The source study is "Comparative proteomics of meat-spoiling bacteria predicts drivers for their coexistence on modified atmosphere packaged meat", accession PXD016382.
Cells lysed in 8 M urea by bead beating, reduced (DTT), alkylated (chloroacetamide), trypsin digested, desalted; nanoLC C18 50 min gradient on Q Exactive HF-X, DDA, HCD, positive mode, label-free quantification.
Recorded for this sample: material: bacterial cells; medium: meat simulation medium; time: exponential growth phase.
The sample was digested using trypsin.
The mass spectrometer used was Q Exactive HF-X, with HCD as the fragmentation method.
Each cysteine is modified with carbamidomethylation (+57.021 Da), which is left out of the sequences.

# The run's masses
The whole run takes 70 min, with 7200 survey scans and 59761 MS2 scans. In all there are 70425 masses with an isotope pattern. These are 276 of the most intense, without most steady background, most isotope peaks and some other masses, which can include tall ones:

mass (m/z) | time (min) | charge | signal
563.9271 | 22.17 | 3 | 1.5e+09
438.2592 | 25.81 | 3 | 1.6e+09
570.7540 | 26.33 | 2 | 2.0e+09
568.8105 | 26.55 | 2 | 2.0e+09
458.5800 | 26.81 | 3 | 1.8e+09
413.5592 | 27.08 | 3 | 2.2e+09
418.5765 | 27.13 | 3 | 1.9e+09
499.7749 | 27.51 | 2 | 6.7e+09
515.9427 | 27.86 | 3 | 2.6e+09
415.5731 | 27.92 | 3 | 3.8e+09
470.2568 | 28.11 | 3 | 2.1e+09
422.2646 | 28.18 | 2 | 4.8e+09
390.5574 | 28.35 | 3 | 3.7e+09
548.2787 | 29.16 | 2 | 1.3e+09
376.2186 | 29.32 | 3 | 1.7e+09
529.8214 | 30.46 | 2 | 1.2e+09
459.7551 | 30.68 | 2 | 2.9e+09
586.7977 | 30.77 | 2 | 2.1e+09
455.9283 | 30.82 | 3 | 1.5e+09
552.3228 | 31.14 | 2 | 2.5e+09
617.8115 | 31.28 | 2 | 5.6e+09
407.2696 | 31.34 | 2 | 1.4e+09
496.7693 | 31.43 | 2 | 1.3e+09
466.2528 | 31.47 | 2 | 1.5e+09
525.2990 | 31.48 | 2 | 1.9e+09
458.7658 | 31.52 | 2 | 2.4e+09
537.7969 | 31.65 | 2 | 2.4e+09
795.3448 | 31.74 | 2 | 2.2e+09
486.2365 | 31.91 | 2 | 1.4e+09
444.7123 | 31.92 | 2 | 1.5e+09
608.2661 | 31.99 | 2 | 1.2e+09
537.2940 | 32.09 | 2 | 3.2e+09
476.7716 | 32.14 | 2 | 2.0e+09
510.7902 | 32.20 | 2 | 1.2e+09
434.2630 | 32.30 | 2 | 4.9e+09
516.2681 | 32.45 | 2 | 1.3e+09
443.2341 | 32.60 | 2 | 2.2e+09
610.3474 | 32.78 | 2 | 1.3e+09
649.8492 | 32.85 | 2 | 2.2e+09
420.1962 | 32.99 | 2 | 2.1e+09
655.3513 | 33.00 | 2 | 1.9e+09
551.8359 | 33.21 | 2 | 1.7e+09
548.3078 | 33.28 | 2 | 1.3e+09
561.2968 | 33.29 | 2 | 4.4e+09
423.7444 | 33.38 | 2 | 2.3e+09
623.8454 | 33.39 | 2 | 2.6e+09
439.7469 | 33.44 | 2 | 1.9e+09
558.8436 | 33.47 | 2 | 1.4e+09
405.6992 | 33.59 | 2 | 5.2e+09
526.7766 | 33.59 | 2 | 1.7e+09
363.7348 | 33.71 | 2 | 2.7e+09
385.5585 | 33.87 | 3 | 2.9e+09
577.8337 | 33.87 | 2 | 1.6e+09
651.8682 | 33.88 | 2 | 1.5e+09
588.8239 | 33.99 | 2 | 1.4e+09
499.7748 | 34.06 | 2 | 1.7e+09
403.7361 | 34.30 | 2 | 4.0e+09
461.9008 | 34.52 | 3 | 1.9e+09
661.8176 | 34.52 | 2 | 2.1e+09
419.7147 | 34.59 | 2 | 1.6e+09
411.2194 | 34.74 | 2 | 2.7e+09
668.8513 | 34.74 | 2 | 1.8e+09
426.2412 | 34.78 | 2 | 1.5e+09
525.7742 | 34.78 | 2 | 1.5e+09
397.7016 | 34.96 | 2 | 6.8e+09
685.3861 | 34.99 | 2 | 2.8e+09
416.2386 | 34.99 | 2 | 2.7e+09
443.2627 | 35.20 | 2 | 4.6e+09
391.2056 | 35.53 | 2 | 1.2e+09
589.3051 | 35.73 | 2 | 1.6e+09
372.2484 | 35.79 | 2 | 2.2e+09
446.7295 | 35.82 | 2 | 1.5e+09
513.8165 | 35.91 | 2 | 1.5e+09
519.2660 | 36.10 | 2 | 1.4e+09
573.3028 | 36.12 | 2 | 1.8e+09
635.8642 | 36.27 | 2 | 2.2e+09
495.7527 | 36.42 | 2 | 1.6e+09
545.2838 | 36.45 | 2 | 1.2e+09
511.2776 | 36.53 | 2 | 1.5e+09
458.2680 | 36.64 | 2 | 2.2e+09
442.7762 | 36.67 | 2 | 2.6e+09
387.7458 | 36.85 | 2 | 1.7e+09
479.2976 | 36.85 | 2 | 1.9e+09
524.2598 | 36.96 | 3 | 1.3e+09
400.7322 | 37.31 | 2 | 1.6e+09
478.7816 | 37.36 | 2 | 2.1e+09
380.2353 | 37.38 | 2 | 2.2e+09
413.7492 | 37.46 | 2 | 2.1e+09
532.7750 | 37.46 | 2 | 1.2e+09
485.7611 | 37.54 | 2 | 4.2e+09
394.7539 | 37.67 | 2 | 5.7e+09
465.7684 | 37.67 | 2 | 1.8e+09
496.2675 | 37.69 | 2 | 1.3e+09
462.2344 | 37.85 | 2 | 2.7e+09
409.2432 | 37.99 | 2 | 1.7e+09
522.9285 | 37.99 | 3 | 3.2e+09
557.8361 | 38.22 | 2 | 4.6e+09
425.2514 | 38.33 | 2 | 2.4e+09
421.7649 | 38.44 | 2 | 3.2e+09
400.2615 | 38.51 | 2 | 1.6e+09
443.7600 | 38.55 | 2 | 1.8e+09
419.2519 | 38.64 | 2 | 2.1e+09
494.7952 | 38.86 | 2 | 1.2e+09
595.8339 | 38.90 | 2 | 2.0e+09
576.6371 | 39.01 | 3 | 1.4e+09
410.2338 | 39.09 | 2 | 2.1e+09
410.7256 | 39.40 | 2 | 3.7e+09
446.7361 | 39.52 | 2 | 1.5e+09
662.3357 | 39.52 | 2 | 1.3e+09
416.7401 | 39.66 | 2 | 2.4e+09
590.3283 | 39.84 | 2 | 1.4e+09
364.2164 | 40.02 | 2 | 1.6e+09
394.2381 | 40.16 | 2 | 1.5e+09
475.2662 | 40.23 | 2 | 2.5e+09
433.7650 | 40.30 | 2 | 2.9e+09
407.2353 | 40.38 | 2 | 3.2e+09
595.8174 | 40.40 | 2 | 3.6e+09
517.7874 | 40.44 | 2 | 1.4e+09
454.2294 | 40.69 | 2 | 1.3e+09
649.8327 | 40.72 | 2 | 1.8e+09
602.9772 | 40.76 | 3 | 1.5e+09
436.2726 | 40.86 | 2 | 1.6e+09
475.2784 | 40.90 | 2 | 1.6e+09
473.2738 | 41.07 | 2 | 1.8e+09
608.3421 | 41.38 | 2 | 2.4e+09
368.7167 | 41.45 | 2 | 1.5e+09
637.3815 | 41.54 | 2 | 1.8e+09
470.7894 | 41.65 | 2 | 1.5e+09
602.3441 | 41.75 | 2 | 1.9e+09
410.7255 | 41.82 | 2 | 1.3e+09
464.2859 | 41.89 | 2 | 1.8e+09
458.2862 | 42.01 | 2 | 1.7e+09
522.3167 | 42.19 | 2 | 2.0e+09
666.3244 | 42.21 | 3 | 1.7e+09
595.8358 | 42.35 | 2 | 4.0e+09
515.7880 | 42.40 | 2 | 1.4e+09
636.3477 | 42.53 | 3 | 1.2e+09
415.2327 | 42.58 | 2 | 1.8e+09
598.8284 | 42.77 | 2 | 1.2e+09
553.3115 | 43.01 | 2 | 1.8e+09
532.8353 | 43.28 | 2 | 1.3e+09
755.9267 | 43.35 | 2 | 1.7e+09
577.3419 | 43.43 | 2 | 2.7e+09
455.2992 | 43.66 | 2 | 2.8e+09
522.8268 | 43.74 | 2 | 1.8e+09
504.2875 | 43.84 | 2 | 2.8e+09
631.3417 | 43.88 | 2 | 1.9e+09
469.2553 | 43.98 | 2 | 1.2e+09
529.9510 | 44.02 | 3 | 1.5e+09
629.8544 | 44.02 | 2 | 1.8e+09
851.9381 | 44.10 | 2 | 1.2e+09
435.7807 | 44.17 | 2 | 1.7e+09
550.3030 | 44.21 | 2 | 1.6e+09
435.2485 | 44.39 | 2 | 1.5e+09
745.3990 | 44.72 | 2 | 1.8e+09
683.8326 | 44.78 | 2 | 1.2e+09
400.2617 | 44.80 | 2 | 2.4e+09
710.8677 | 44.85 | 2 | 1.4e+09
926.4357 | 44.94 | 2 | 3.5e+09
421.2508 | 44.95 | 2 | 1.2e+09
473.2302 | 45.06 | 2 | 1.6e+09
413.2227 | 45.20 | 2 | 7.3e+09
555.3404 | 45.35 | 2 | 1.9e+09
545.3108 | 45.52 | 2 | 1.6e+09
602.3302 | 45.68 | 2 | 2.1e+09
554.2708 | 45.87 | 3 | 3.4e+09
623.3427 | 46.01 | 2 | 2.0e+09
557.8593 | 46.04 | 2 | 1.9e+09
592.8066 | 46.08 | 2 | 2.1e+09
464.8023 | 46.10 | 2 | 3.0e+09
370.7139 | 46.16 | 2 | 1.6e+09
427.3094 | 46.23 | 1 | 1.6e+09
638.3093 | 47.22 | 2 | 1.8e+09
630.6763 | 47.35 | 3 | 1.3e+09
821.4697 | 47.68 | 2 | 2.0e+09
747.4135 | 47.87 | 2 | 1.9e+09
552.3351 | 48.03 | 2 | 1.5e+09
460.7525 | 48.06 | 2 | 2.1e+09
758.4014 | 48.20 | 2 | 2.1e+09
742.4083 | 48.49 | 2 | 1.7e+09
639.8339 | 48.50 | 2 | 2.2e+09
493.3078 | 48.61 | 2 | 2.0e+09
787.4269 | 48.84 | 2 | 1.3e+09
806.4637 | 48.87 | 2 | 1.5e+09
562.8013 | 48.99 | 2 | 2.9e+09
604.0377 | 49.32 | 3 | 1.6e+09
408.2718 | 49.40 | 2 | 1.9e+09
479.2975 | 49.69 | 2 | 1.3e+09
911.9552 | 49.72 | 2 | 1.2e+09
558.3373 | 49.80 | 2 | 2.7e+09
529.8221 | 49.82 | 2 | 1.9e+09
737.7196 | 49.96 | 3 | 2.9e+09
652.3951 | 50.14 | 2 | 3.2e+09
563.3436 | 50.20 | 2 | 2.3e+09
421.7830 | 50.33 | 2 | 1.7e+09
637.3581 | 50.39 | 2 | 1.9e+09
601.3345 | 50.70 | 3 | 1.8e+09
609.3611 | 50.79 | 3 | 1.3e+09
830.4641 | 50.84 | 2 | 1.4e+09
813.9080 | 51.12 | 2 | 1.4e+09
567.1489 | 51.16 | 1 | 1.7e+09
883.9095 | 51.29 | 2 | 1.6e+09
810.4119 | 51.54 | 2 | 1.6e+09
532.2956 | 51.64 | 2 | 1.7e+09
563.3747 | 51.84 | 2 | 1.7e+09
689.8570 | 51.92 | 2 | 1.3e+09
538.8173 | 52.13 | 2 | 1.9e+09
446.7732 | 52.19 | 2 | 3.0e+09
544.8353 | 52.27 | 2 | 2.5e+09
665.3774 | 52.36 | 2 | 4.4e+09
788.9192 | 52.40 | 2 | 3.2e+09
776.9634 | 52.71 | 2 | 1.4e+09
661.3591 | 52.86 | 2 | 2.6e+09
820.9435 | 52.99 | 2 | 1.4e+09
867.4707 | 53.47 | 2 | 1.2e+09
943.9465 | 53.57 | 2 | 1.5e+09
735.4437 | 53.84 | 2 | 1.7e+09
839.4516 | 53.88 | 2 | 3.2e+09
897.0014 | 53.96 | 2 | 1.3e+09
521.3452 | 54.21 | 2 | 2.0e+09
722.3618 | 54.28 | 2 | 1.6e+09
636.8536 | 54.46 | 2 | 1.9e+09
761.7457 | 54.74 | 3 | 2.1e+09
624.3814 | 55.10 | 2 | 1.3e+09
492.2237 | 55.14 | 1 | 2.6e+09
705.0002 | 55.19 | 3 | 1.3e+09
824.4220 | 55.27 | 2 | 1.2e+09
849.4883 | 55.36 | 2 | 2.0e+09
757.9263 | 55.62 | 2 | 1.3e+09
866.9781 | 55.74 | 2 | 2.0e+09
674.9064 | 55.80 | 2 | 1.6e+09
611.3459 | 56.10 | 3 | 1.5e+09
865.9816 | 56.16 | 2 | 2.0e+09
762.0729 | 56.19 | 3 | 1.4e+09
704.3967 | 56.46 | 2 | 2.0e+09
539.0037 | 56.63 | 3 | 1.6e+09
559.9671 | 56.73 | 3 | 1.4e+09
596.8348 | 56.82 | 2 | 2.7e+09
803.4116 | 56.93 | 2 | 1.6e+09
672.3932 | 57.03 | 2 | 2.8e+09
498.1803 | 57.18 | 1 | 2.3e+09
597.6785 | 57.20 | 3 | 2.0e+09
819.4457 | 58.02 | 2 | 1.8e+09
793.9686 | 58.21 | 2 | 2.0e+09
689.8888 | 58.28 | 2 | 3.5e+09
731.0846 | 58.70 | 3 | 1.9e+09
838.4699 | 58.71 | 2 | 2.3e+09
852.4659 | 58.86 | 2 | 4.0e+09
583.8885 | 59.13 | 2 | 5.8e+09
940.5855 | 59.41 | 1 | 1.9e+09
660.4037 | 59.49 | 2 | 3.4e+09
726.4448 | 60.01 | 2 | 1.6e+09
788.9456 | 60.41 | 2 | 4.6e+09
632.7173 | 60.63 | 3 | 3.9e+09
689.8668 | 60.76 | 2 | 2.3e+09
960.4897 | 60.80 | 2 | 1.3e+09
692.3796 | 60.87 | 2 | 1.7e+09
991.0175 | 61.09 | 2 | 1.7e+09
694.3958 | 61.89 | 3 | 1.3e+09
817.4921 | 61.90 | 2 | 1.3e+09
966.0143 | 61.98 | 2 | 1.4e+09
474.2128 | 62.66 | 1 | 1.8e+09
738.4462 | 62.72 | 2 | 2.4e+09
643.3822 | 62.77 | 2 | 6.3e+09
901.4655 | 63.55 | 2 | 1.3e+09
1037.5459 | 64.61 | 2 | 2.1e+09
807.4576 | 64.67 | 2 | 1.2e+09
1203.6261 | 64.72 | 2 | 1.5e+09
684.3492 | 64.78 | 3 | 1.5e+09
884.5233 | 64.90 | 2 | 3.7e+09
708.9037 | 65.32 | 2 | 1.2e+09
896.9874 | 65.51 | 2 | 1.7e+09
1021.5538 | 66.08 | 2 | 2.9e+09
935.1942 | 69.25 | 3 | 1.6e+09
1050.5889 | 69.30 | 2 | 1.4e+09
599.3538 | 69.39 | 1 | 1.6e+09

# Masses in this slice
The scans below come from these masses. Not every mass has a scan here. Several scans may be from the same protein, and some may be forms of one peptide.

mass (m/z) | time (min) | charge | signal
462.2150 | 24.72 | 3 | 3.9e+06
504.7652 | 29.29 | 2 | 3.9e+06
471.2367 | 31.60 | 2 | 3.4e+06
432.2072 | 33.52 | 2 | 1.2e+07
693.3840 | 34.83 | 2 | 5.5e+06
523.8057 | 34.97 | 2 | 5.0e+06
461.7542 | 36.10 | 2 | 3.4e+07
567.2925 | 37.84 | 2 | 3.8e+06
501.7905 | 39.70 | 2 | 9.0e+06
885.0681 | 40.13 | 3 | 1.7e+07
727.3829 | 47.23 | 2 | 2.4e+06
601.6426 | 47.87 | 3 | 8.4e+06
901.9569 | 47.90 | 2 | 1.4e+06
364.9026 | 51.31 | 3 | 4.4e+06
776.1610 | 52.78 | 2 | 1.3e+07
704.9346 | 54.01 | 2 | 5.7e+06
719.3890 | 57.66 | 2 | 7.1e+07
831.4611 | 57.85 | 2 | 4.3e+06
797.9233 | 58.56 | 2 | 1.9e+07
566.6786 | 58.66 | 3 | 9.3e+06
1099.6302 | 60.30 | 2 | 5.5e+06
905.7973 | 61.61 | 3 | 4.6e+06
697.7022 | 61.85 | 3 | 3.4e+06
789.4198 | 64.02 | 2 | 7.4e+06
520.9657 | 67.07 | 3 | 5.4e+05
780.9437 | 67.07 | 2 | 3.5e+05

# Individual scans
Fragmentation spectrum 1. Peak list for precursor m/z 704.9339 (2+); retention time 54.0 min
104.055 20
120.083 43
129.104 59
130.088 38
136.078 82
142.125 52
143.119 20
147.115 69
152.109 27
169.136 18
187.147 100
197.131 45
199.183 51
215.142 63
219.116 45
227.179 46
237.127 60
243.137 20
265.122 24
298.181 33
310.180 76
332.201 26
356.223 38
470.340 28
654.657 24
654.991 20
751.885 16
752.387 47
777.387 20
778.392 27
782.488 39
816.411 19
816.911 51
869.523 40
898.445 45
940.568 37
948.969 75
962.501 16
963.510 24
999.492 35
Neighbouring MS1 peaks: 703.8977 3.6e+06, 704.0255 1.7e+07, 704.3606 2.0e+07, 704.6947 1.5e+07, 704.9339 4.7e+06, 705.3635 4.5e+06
Suggested sequence: LLELASPSQPLLK 0.99
Source protein: Hydrolase (CNY62_09670, A0A291KI02)
Peak assignments: y1-H2O at 129.104; y1-NH3 at 130.088; y1 at 147.115; a2 at 199.183; b2 at 227.179; b3 at 356.223; y4 at 470.340; y7 at 782.488; y8 at 869.523; y9 at 940.568

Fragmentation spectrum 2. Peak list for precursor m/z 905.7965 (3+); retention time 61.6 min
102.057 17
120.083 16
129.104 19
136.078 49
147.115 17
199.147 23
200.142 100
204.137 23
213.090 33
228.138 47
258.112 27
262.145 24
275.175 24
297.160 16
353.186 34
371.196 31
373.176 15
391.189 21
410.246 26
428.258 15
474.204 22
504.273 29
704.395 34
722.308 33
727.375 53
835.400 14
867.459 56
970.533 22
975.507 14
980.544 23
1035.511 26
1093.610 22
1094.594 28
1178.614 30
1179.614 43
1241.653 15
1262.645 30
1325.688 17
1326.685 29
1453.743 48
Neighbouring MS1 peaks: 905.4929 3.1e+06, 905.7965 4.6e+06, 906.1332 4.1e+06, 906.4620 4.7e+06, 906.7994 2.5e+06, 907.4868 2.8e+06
Suggested sequence: NISLIKDDAYEPDFNLYSIIEDK 0.99
Source protein: Putative transcriptional regulator (NifA/NtrC family), LevR (BTBSAS_40058, A0A1D2KTN0)
Peak assignments: immonium E at 102.057; immonium F at 120.083; y1-H2O at 129.104; immonium Y at 136.078; y1 at 147.115; a2 at 200.142; int(PD) at 213.090; b2 at 228.138; y2 at 262.145; b3-H2O at 297.160; y3-H2O at 373.176; y3 at 391.189; b4-H2O at 410.246; b4 at 428.258; int(PDFN) at 474.204; y4 at 504.273; y6 at 704.395; y12^2 at 727.375; y7 at 867.459; b9 at 970.533; y8 at 980.544; y9 at 1094.594; y10 at 1241.653; b11 at 1262.645; y12 at 1453.743

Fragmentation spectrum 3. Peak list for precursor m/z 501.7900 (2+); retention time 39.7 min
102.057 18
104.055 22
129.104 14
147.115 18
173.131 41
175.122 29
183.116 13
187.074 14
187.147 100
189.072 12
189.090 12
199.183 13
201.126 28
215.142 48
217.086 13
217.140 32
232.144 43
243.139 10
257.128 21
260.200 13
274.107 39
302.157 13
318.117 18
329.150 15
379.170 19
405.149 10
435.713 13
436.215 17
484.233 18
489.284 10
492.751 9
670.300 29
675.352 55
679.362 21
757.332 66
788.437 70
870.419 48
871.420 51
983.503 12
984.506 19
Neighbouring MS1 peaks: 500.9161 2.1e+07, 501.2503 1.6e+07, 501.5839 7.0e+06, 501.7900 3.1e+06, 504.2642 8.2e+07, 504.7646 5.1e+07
Suggested sequence: TLLGESNIR 0.99
Source protein: Putative transcriptional regulator (NifA/NtrC family), LevR (BTBSAS_40058, A0A1D2KTN0)
Peak assignments: immonium E at 102.057; y1 at 175.122; a2 at 187.147; b2 at 215.142; int(GES) at 274.107; y4 at 489.284; y6 at 675.352; y7 at 788.437
Looks chimeric with: LSEGMILSGEHDGR (3+), giving b2 at 201.126; y2 at 232.144; y4 at 484.233; y6 at 670.300; y7 at 757.332; y8 at 870.419; y9 at 983.503

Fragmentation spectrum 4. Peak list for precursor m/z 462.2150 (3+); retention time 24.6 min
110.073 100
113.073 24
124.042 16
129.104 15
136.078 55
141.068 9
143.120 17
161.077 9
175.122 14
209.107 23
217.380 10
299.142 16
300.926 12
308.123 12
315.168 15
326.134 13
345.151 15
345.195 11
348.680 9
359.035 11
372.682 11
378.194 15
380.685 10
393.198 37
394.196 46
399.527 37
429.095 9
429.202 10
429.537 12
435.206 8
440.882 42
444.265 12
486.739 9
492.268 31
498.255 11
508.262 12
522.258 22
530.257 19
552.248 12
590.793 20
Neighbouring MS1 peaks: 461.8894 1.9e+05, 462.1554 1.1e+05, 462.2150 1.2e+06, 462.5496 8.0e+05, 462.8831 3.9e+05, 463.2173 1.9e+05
Suggested sequence: GM(ox)HAVEDHVMSR 0.99
Source protein: HD domain-containing protein (ywfO, A0A1D2L269)
Peak assignments: immonium H at 110.073; b2-CH4SO at 141.068; y1 at 175.122; y5^2 at 315.168; y6^2 at 372.682; y3 at 393.198; y10^3 at 394.196; parent-CH4SO^3 at 440.882; y8^2 at 486.739; y4 at 492.268; y9^2 at 522.258; y10^2 at 590.793

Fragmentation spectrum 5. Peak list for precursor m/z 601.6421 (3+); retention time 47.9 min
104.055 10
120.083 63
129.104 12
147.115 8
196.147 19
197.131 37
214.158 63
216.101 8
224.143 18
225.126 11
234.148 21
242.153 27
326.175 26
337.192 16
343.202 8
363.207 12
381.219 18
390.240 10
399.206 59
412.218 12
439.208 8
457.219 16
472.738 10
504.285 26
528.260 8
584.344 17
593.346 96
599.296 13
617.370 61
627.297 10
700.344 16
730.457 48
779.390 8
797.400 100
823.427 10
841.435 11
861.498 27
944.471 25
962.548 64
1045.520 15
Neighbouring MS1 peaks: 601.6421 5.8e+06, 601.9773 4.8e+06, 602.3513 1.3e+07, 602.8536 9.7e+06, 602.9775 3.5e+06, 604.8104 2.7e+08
Suggested sequence: QLGMTNLTFPTAEHSR 0.99
Source protein: HD domain-containing protein (ywfO, A0A1D2L269)
Peak assignments: immonium M at 104.055; immonium F at 120.083; a2 at 214.158; int(TN) at 216.101; b2-H2O at 224.143; b2-NH3 at 225.126; b2 at 242.153; y7^2 at 399.206; y8^2 at 472.738; y4 at 528.260; y5 at 599.296; b6-H2O at 627.297; y6 at 700.344; y7-H2O at 779.390; y7 at 797.400; b8-H2O at 841.435; y8 at 944.471; y9 at 1045.520
Looks chimeric with: QLTMIINGVSK (2+), giving y1 at 147.115; y2 at 234.148; b3 at 343.202; y4 at 390.240; y5 at 504.285; y6 at 617.370; y7 at 730.457; y8 at 861.498; y9 at 962.548

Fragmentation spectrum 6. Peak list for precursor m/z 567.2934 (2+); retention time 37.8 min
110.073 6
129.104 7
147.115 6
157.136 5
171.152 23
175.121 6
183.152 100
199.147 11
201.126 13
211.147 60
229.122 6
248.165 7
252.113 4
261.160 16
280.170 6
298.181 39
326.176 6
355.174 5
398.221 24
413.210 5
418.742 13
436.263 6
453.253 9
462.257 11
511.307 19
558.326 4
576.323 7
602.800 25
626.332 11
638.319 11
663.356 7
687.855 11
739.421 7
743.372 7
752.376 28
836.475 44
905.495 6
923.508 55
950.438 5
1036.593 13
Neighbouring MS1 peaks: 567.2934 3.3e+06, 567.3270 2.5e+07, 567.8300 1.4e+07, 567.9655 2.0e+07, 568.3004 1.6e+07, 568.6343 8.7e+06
Suggested sequence: ENTNGWAITK 0.60
Source protein: HD domain-containing protein (ywfO, A0A1D2L269), if the peptide is right
Peak assignments: y1 at 147.115; y2 at 248.165

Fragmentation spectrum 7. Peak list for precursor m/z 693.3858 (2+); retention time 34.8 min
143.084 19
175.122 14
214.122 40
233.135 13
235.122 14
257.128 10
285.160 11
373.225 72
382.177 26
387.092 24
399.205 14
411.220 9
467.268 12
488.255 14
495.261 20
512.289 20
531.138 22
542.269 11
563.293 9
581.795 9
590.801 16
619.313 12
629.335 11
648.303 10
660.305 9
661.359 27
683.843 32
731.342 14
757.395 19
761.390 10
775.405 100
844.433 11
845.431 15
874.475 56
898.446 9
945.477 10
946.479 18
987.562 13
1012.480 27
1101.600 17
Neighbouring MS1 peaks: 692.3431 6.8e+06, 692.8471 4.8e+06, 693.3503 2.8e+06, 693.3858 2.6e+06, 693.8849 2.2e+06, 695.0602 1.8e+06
Suggested sequence: AAAAALAANADTINK 0.60
Source protein: DAK2 domain-containing protein (KII88_03830, A0AB35FYT3, Leuconostoc gelidum), if the peptide is right
Peak assignments: b2 at 143.084; b3 at 214.122; int(AAN) at 257.128; b4 at 285.160; y6 at 661.359; y7-H2O at 757.395; y7 at 775.405; y11 at 1101.600

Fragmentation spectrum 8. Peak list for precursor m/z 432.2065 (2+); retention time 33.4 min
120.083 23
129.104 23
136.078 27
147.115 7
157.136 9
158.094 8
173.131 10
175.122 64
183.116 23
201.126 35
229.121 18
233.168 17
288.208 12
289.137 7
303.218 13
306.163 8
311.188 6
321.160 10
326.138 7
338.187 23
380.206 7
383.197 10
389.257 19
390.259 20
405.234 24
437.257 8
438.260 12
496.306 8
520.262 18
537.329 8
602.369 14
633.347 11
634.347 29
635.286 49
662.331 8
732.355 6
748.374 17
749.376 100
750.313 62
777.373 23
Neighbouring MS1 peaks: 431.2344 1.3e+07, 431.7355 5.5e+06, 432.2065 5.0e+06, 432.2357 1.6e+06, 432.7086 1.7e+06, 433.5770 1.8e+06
Suggested sequence: LDDDVMR 0.99
Source protein: HD domain-containing protein (ywfO, A0A1D2L269)
Peak assignments: y1-NH3 at 158.094; y1 at 175.122; a2 at 201.126; b2 at 229.121; y2-NH3 at 289.137; y2 at 306.163; b3-H2O at 326.138; y3 at 405.234; y4 at 520.262; y5 at 635.286; y6 at 750.313

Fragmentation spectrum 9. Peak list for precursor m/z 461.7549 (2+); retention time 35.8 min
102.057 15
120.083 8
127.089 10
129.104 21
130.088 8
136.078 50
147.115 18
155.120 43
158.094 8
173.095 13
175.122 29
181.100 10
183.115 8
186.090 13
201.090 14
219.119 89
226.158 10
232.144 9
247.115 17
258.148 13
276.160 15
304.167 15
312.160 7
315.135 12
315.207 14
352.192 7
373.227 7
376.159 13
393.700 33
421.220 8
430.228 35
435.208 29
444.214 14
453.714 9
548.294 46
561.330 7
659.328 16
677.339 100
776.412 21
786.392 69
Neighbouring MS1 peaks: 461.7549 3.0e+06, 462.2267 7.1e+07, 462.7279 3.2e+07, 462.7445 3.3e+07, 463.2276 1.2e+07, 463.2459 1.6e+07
Suggested sequence: AEVLEYAK 0.90
Source protein: Dihydrofolate reductase (dfrA, A0A1D2KV79)
Peak assignments: y1-NH3 at 130.088; immonium Y at 136.078; y1 at 147.115; a2 at 173.095; b2 at 201.090; y4-NH3^2 at 247.115

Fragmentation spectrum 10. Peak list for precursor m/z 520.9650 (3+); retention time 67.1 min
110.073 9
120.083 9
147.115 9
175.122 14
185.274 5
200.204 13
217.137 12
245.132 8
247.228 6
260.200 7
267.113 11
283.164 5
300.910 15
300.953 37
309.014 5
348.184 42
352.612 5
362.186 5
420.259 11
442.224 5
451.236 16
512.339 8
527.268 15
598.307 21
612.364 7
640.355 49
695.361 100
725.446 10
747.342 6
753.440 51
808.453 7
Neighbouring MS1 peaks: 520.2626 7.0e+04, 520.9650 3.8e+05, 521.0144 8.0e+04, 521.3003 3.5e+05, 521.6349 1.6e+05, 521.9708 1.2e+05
Suggested sequence: HELFLLIPFFER 0.99
Source protein: HD domain-containing protein (ywfO, A0A1D2L269)
Peak assignments: immonium H at 110.073; immonium F at 120.083; y1 at 175.122; int(PF-CO) at 217.137; int(PF) at 245.132; b2 at 267.113; y5^2 at 348.184; b3-H2O at 362.186; y3 at 451.236; b4 at 527.268; y4 at 598.307; b5 at 640.355; y5 at 695.361; a6 at 725.446; b6 at 753.440; y6 at 808.453

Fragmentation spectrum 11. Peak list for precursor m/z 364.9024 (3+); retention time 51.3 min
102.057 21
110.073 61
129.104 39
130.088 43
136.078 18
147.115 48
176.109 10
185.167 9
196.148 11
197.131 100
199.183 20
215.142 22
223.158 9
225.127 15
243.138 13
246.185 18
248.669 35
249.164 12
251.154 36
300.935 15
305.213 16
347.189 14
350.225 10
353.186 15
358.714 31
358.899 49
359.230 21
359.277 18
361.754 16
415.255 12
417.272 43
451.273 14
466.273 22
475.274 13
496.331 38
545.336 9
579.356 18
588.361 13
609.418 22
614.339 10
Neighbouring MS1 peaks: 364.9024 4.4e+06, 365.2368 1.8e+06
Suggested sequence: QLELLHLVK 0.99
Source protein: Hydrolase (CNY62_09670, A0A291KI02)
Peak assignments: immonium E at 102.057; immonium H at 110.073; y1-H2O at 129.104; y1-NH3 at 130.088; y1 at 147.115; int(LE-CO) at 215.142; int(LH-CO) at 223.158; b2-NH3 at 225.127; int(LE) at 243.138; y2 at 246.185; y4^2 at 248.669; int(LH) at 251.154; y5^2 at 305.213; int(HLV) at 350.225; b3-H2O at 353.186; b6-H2O^2 at 358.714; parent-H2O^3 at 358.899; parent-NH3^3 at 359.230; y6^2 at 361.754; b7-H2O^2 at 415.255; y7-H2O^2 at 417.272; b4-H2O at 466.273; y4 at 496.331; b5-H2O at 579.356; y5 at 609.418

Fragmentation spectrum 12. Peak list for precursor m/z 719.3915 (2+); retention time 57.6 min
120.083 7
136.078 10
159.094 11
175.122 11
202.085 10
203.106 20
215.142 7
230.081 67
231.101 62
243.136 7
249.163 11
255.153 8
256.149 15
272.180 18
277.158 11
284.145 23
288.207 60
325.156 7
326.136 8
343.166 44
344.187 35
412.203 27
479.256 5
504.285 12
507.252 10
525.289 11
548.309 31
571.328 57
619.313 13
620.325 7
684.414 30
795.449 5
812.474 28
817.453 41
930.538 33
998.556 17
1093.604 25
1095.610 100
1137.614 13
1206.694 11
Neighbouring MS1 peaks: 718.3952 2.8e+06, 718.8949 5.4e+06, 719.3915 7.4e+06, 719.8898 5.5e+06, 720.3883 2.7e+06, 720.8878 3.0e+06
Suggested sequence: NDLPWQLPADLR 0.99
Source protein: Dihydrofolate reductase (dfrA, A0A1D2KV79)
Peak assignments: immonium W at 159.094; y1 at 175.122; a2 at 202.085; b2 at 230.081; int(PW-CO) at 256.149; int(PW) at 284.145; y2 at 288.207; b3-H2O at 325.156; b3-NH3 at 326.136; b3 at 343.166; int(PWQ) at 412.203; int(LPWQ) at 525.289; y9^2 at 548.309; y5 at 571.328; y6 at 684.414; y7-NH3 at 795.449; y7 at 812.474; y8 at 998.556; y9 at 1095.610

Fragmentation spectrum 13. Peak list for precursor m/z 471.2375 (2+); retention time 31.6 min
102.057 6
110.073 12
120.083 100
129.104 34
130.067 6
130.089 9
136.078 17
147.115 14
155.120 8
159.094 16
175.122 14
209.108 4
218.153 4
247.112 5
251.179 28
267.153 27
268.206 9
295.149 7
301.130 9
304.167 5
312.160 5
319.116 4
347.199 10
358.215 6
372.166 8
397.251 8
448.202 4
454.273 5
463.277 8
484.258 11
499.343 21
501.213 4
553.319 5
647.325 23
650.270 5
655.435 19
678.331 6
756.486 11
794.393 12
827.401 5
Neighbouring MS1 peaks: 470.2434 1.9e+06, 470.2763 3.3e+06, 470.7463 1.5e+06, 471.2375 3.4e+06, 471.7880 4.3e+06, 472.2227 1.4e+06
Suggested sequence: FFYHAEK 0.99
Source protein: Hydrolase (CNY62_09670, A0A291KI02)
Peak assignments: immonium E at 102.057; immonium H at 110.073; immonium F at 120.083; y1-H2O at 129.104; y1-NH3 at 130.089; immonium Y at 136.078; y1 at 147.115; int(HA) at 209.108; a2 at 267.153; b2 at 295.149; y3 at 347.199; int(FYH) at 448.202; y4 at 484.258; y5 at 647.325; y6 at 794.393

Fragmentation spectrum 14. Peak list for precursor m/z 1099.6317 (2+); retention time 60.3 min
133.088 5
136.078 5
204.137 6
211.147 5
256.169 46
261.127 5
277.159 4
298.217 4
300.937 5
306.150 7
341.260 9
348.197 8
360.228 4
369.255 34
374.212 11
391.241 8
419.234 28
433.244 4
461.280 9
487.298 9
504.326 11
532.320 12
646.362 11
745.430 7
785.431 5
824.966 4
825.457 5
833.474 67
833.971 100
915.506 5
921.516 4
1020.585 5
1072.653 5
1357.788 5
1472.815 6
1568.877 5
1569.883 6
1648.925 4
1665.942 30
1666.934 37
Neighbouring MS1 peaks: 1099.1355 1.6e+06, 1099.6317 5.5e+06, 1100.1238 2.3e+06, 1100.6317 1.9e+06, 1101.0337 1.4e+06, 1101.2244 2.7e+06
Suggested sequence: AAILYPPN(deam)GLDTLIVGQTGVGK 0.80 or AAILYPPNGLDTLIVGQTGVGK as its M+1 isotope 0.10
Source protein: Putative transcriptional regulator (NifA/NtrC family), LevR (BTBSAS_40058, A0A1D2KTN0)
Peak assignments under the best match: immonium Y at 136.078; y2 at 204.137; b3 at 256.169; int(AIL) at 298.217; a4 at 341.260; y4 at 360.228; b4 at 369.255; int(LYP) at 374.212; y5 at 461.280; int(ILYP) at 487.298; a5 at 504.326; b5 at 532.320; y7 at 646.362; y8 at 745.430; y16^2 at 785.431; y17-H2O^2 at 824.966; y17-NH3^2 at 825.457; y17^2 at 833.971; y18^2 at 915.506; y11 at 1072.653; y14 at 1357.788; y15 at 1472.815; y16 at 1569.883; y17-H2O at 1648.925; y17 at 1666.934

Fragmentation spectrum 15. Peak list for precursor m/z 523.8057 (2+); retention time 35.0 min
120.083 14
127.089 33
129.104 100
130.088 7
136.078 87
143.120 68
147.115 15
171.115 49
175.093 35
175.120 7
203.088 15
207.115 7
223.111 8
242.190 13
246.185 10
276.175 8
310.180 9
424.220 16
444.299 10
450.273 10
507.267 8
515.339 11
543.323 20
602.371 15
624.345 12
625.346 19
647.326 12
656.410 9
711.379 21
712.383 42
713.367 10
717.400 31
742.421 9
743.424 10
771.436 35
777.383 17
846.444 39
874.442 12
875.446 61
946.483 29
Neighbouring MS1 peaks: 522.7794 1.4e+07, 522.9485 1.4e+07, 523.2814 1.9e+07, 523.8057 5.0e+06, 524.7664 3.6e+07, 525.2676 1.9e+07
Suggested sequence: FKDLPAEVK 0.90
Source protein: Putative transcriptional regulator (NifA/NtrC family), LevR (BTBSAS_40058, A0A1D2KTN0)
Peak assignments: immonium F at 120.083; y1-H2O at 129.104; y1-NH3 at 130.088; y1 at 147.115; y2 at 246.185; b2 at 276.175; y8^2 at 450.273; y5 at 543.323; y6 at 656.410; y7 at 771.436

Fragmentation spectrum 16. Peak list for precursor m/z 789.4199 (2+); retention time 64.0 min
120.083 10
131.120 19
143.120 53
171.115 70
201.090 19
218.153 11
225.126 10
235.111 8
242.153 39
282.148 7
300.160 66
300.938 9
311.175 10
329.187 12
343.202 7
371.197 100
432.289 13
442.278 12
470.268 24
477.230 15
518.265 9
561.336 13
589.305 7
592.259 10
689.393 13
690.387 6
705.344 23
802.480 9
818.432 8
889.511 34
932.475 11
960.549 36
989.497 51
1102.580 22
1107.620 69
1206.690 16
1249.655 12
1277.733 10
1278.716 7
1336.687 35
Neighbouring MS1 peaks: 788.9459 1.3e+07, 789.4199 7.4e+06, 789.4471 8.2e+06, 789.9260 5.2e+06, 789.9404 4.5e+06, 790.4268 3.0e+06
Suggested sequence: LQSFLGNILDNMGR 0.99
Source protein: Putative transcriptional regulator (NifA/NtrC family), LevR (BTBSAS_40058, A0A1D2KTN0)
Peak assignments: immonium F at 120.083; b2-NH3 at 225.126; b2 at 242.153; b3-H2O at 311.175; b3 at 329.187; y4 at 477.230; y5 at 592.259; y6 at 705.344; y7 at 818.432; y8 at 932.475; y9 at 989.497; y10 at 1102.580; y11 at 1249.655; y12 at 1336.687
Looks chimeric with: AVEAVFASIQETLAK (2+), giving b2 at 171.115; y2 at 218.153; b3 at 300.160; b4 at 371.197; y4 at 432.289; b5 at 470.268; y5 at 561.336; y6 at 689.393; y7 at 802.480; y8 at 889.511; y9 at 960.549; y10 at 1107.620; y11 at 1206.690; y12 at 1277.733

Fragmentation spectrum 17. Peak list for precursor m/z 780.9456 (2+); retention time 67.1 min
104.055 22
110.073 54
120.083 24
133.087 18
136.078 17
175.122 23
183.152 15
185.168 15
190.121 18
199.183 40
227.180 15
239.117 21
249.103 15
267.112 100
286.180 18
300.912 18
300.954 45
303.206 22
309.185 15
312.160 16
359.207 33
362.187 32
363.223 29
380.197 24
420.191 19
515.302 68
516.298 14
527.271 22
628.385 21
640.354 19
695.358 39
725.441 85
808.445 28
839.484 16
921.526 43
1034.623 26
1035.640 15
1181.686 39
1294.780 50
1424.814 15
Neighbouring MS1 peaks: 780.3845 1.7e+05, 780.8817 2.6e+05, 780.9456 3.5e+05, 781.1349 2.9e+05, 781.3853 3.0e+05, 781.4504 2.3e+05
The same neutral mass as scan 10, at another charge and at about the same time. Shared peaks include scan 10's b2, b4, b5, y1, y5 and y6.
Suggested sequence: HELFLLIPFFER 0.99
Source protein: HD domain-containing protein (ywfO, A0A1D2L269)
Peak assignments: immonium H at 110.073; immonium F at 120.083; y1 at 175.122; int(LL-CO) at 199.183; int(LL) at 227.180; a2 at 239.117; b2-H2O at 249.103; b2 at 267.112; b3-H2O at 362.187; b3 at 380.197; b4 at 527.271; b5 at 640.354; y5 at 695.358; y6 at 808.445; y7 at 921.526; y8 at 1034.623; y9 at 1181.686; y10 at 1294.780

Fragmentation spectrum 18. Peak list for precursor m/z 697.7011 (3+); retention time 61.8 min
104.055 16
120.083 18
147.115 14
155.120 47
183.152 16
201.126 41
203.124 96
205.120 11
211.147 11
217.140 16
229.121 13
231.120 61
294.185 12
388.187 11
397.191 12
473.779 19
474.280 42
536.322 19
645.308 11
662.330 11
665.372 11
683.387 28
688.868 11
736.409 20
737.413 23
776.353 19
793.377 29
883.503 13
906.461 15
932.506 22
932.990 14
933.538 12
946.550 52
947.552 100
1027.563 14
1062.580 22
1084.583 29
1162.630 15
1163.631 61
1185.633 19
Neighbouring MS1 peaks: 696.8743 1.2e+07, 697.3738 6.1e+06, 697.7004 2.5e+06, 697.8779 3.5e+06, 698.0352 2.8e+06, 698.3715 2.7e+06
Suggested sequence: QADHPIMITGGSSIFELFK 0.99
Source protein: Dihydrofolate reductase (dfrA, A0A1D2KV79)
Peak assignments: immonium M at 104.055; immonium F at 120.083; y1 at 147.115; y2 at 294.185; b7-H2O^2 at 388.187; b7^2 at 397.191; y4 at 536.322; b6-NH3 at 645.308; b6 at 662.330; y5-H2O at 665.372; y5 at 683.387; b7-NH3 at 776.353; b7 at 793.377; y7 at 883.503; b8 at 906.461; y9 at 1027.563; y10 at 1084.583; y11 at 1185.633

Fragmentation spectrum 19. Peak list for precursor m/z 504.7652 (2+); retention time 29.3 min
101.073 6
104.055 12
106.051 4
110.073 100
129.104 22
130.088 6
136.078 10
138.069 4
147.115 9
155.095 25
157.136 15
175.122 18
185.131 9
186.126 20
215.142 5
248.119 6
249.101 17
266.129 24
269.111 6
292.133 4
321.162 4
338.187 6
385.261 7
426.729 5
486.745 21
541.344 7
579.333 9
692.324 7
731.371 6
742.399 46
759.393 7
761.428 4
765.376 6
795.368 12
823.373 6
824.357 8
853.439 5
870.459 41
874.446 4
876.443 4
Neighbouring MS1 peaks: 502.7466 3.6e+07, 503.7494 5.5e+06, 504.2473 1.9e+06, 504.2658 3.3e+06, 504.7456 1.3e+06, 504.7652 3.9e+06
Suggested sequence: HQYQIYR as its M+1 isotope 0.99
Source protein: Dihydrofolate reductase (dfrA, A0A1D2KV79)
Peak assignments: immonium Q at 101.073; immonium H at 110.073; immonium Y at 136.078; y1 at 175.122; b2-H2O at 248.119; b2-NH3 at 249.101; b2 at 266.129; int(QY) at 292.133; y2-NH3 at 321.162; y2 at 338.187; y4 at 579.333; y5 at 742.399; y6-NH3 at 853.439; y6 at 870.459

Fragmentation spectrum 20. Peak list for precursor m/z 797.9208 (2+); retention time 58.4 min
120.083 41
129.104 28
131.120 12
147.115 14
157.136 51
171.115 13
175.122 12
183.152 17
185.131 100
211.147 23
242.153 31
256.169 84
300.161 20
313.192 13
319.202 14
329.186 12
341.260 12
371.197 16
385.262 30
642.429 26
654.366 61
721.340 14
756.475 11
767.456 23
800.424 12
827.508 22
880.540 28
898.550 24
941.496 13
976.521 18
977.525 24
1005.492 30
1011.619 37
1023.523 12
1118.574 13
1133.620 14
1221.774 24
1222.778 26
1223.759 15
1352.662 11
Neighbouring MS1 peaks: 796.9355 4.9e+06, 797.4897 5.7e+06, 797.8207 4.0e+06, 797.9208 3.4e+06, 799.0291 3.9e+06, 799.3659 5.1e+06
Suggested sequence: LQSFLGNILDNM(ox)GR as its M+1 isotope 0.85
Source protein: Putative transcriptional regulator (NifA/NtrC family), LevR (BTBSAS_40058, A0A1D2KTN0)
Peak assignments: immonium F at 120.083; y1 at 175.122; b2 at 242.153; b3 at 329.186; y6 at 721.340; y9-CH4SO at 941.496; y9 at 1005.492; y10 at 1118.574

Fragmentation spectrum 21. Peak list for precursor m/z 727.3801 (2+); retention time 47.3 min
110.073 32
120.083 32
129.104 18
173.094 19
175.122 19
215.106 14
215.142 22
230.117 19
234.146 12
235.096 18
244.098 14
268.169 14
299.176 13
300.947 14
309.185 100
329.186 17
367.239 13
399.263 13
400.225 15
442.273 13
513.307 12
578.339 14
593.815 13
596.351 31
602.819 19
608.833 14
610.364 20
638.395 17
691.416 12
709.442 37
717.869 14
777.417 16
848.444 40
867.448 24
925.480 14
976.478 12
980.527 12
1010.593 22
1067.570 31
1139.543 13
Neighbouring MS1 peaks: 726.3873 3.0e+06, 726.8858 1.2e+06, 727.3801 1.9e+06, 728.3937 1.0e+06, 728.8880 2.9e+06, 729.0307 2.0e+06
Suggested sequence: FTHSLGVYEIMR as its M+1 isotope 0.90
Source protein: HD domain-containing protein (ywfO, A0A1D2L269)
Peak assignments: immonium H at 110.073; immonium F at 120.083; y1 at 175.122; y10-H2O^2 at 593.815; y10^2 at 602.819; parent-H2O^2 at 717.869; y7 at 867.448; y9 at 1067.570

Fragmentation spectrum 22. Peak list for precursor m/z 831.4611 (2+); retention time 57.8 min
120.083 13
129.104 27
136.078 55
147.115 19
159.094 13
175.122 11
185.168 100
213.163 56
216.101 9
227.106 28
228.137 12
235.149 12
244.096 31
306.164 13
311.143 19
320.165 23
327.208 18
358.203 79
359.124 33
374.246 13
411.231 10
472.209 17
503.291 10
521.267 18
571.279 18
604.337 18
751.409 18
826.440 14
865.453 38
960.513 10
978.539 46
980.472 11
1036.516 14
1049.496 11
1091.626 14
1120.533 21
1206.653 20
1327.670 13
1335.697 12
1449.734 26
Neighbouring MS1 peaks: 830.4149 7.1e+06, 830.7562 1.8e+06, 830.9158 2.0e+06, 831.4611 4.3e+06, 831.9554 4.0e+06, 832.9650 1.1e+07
Suggested sequence: VINEDILNFTENIK 0.90
Source protein: Putative transcriptional regulator (NifA/NtrC family), LevR (BTBSAS_40058, A0A1D2KTN0)
Peak assignments: immonium F at 120.083; y1-H2O at 129.104; y1 at 147.115; a2 at 185.168; b2 at 213.163; int(NE-CO) at 216.101; int(IN) at 228.137; int(NE) at 244.096; b3 at 327.208; int(NED) at 359.124; y3 at 374.246; int(INED) at 472.209; y4 at 503.291; b5 at 571.279; y5 at 604.337; y6 at 751.409; y7 at 865.453; y8 at 978.539; y9 at 1091.626; y10 at 1206.653; y11 at 1335.697; y12 at 1449.734

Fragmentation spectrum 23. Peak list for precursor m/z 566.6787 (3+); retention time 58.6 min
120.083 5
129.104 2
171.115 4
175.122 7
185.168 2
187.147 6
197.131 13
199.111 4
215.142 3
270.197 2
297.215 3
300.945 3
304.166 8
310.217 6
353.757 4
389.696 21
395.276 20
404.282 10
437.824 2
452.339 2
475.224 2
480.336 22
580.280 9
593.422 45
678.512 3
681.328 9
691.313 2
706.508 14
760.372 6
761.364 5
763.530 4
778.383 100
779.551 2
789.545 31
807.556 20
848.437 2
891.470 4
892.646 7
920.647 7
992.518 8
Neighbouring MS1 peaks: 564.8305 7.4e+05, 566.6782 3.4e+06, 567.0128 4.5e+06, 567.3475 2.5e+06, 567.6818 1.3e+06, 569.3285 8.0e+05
Suggested sequence: RIPIIITIPTFEER 0.99
Source protein: Putative transcriptional regulator (NifA/NtrC family), LevR (BTBSAS_40058, A0A1D2KTN0)
Peak assignments: immonium F at 120.083; int(PT-CO) at 171.115; y1 at 175.122; int(IT-CO) at 187.147; int(IT-H2O) at 197.131; int(PT) at 199.111; int(IT) at 215.142; b2 at 270.197; b5^2 at 297.215; y2 at 304.166; b6^2 at 353.757; y6^2 at 389.696; b7-H2O^2 at 395.276; b7^2 at 404.282; a4 at 452.339; int(PTFE) at 475.224; b4 at 480.336; y4 at 580.280; b5 at 593.422; a6 at 678.512; y5 at 681.328; b6 at 706.508; y6-H2O at 760.372; y6-NH3 at 761.364; y6 at 778.383; b7-H2O at 789.545; b7 at 807.556; y7 at 891.470; a8 at 892.646; b8 at 920.647; y8 at 992.518

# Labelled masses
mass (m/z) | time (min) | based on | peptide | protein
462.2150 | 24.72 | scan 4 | GM(ox)HAVEDHVMSR | ywfO
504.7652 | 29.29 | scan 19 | HQYQIYR as its M+1 isotope | dfrA
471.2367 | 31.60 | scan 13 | FFYHAEK | Hydrolase (A0A291KI02)
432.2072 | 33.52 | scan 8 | LDDDVMR | ywfO
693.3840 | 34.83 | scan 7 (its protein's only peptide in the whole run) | AAAAALAANADTINK (uncertain) | DAK2 domain-containing protein (A0AB35FYT3), if the peptide is right (rests on one peptide)
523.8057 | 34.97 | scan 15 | FKDLPAEVK | Putative transcriptional regulator (NifA/NtrC family), LevR (A0A1D2KTN0)
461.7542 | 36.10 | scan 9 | AEVLEYAK | dfrA
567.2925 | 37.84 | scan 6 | ENTNGWAITK (uncertain) | ywfO, if the peptide is right
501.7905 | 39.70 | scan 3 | TLLGESNIR | Putative transcriptional regulator (NifA/NtrC family), LevR (A0A1D2KTN0)
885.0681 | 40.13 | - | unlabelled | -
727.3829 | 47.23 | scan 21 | FTHSLGVYEIMR as its M+1 isotope | ywfO
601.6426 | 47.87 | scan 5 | QLGMTNLTFPTAEHSR | ywfO
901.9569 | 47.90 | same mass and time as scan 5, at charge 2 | QLGMTNLTFPTAEHSR | ywfO
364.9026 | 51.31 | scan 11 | QLELLHLVK | Hydrolase (A0A291KI02)
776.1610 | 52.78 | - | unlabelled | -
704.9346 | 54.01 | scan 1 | LLELASPSQPLLK | Hydrolase (A0A291KI02)
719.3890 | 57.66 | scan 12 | NDLPWQLPADLR | dfrA
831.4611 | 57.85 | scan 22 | VINEDILNFTENIK | Putative transcriptional regulator (NifA/NtrC family), LevR (A0A1D2KTN0)
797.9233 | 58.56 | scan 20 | LQSFLGNILDNM(ox)GR as its M+1 isotope | Putative transcriptional regulator (NifA/NtrC family), LevR (A0A1D2KTN0)
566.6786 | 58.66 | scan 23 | RIPIIITIPTFEER | Putative transcriptional regulator (NifA/NtrC family), LevR (A0A1D2KTN0)
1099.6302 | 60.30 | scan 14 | AAILYPPN(deam)GLDTLIVGQTGVGK (uncertain) | Putative transcriptional regulator (NifA/NtrC family), LevR (A0A1D2KTN0)
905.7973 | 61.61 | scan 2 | NISLIKDDAYEPDFNLYSIIEDK | Putative transcriptional regulator (NifA/NtrC family), LevR (A0A1D2KTN0)
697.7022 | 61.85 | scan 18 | QADHPIMITGGSSIFELFK | dfrA
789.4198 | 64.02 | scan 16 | LQSFLGNILDNMGR | Putative transcriptional regulator (NifA/NtrC family), LevR (A0A1D2KTN0)
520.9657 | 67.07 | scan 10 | HELFLLIPFFER | ywfO
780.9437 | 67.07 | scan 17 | HELFLLIPFFER | ywfO

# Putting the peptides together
- Scans 1, 11 and 13: 3 peptides of Hydrolase (CNY62_09670, A0A291KI02). These scans cover residues 270-278, 487-499 and 609-615 of its 712 residues.
- Scans 2, 3, 14, 15, 16, 20, 22 and 23: 7 peptides of Putative transcriptional regulator (NifA/NtrC family), LevR (BTBSAS_40058, A0A1D2KTN0). These scans cover residues 129-150, 279-292, 363-371, 403-425, 471-484, 599-607 and 739-752 of its 943 residues.
- Scans 4, 5, 8, 10, 17 and 21: 5 peptides of HD domain-containing protein (ywfO, A0A1D2L269). These scans cover residues 43-70, 215-226, 265-276 and 286-292 of its 436 residues. Scan 6 may belong here too.
- Scans 9, 12, 18 and 19: 4 peptides of Dihydrofolate reductase (dfrA, A0A1D2KV79). These scans cover residues 18-29, 80-106 and 153-159 of its 161 residues.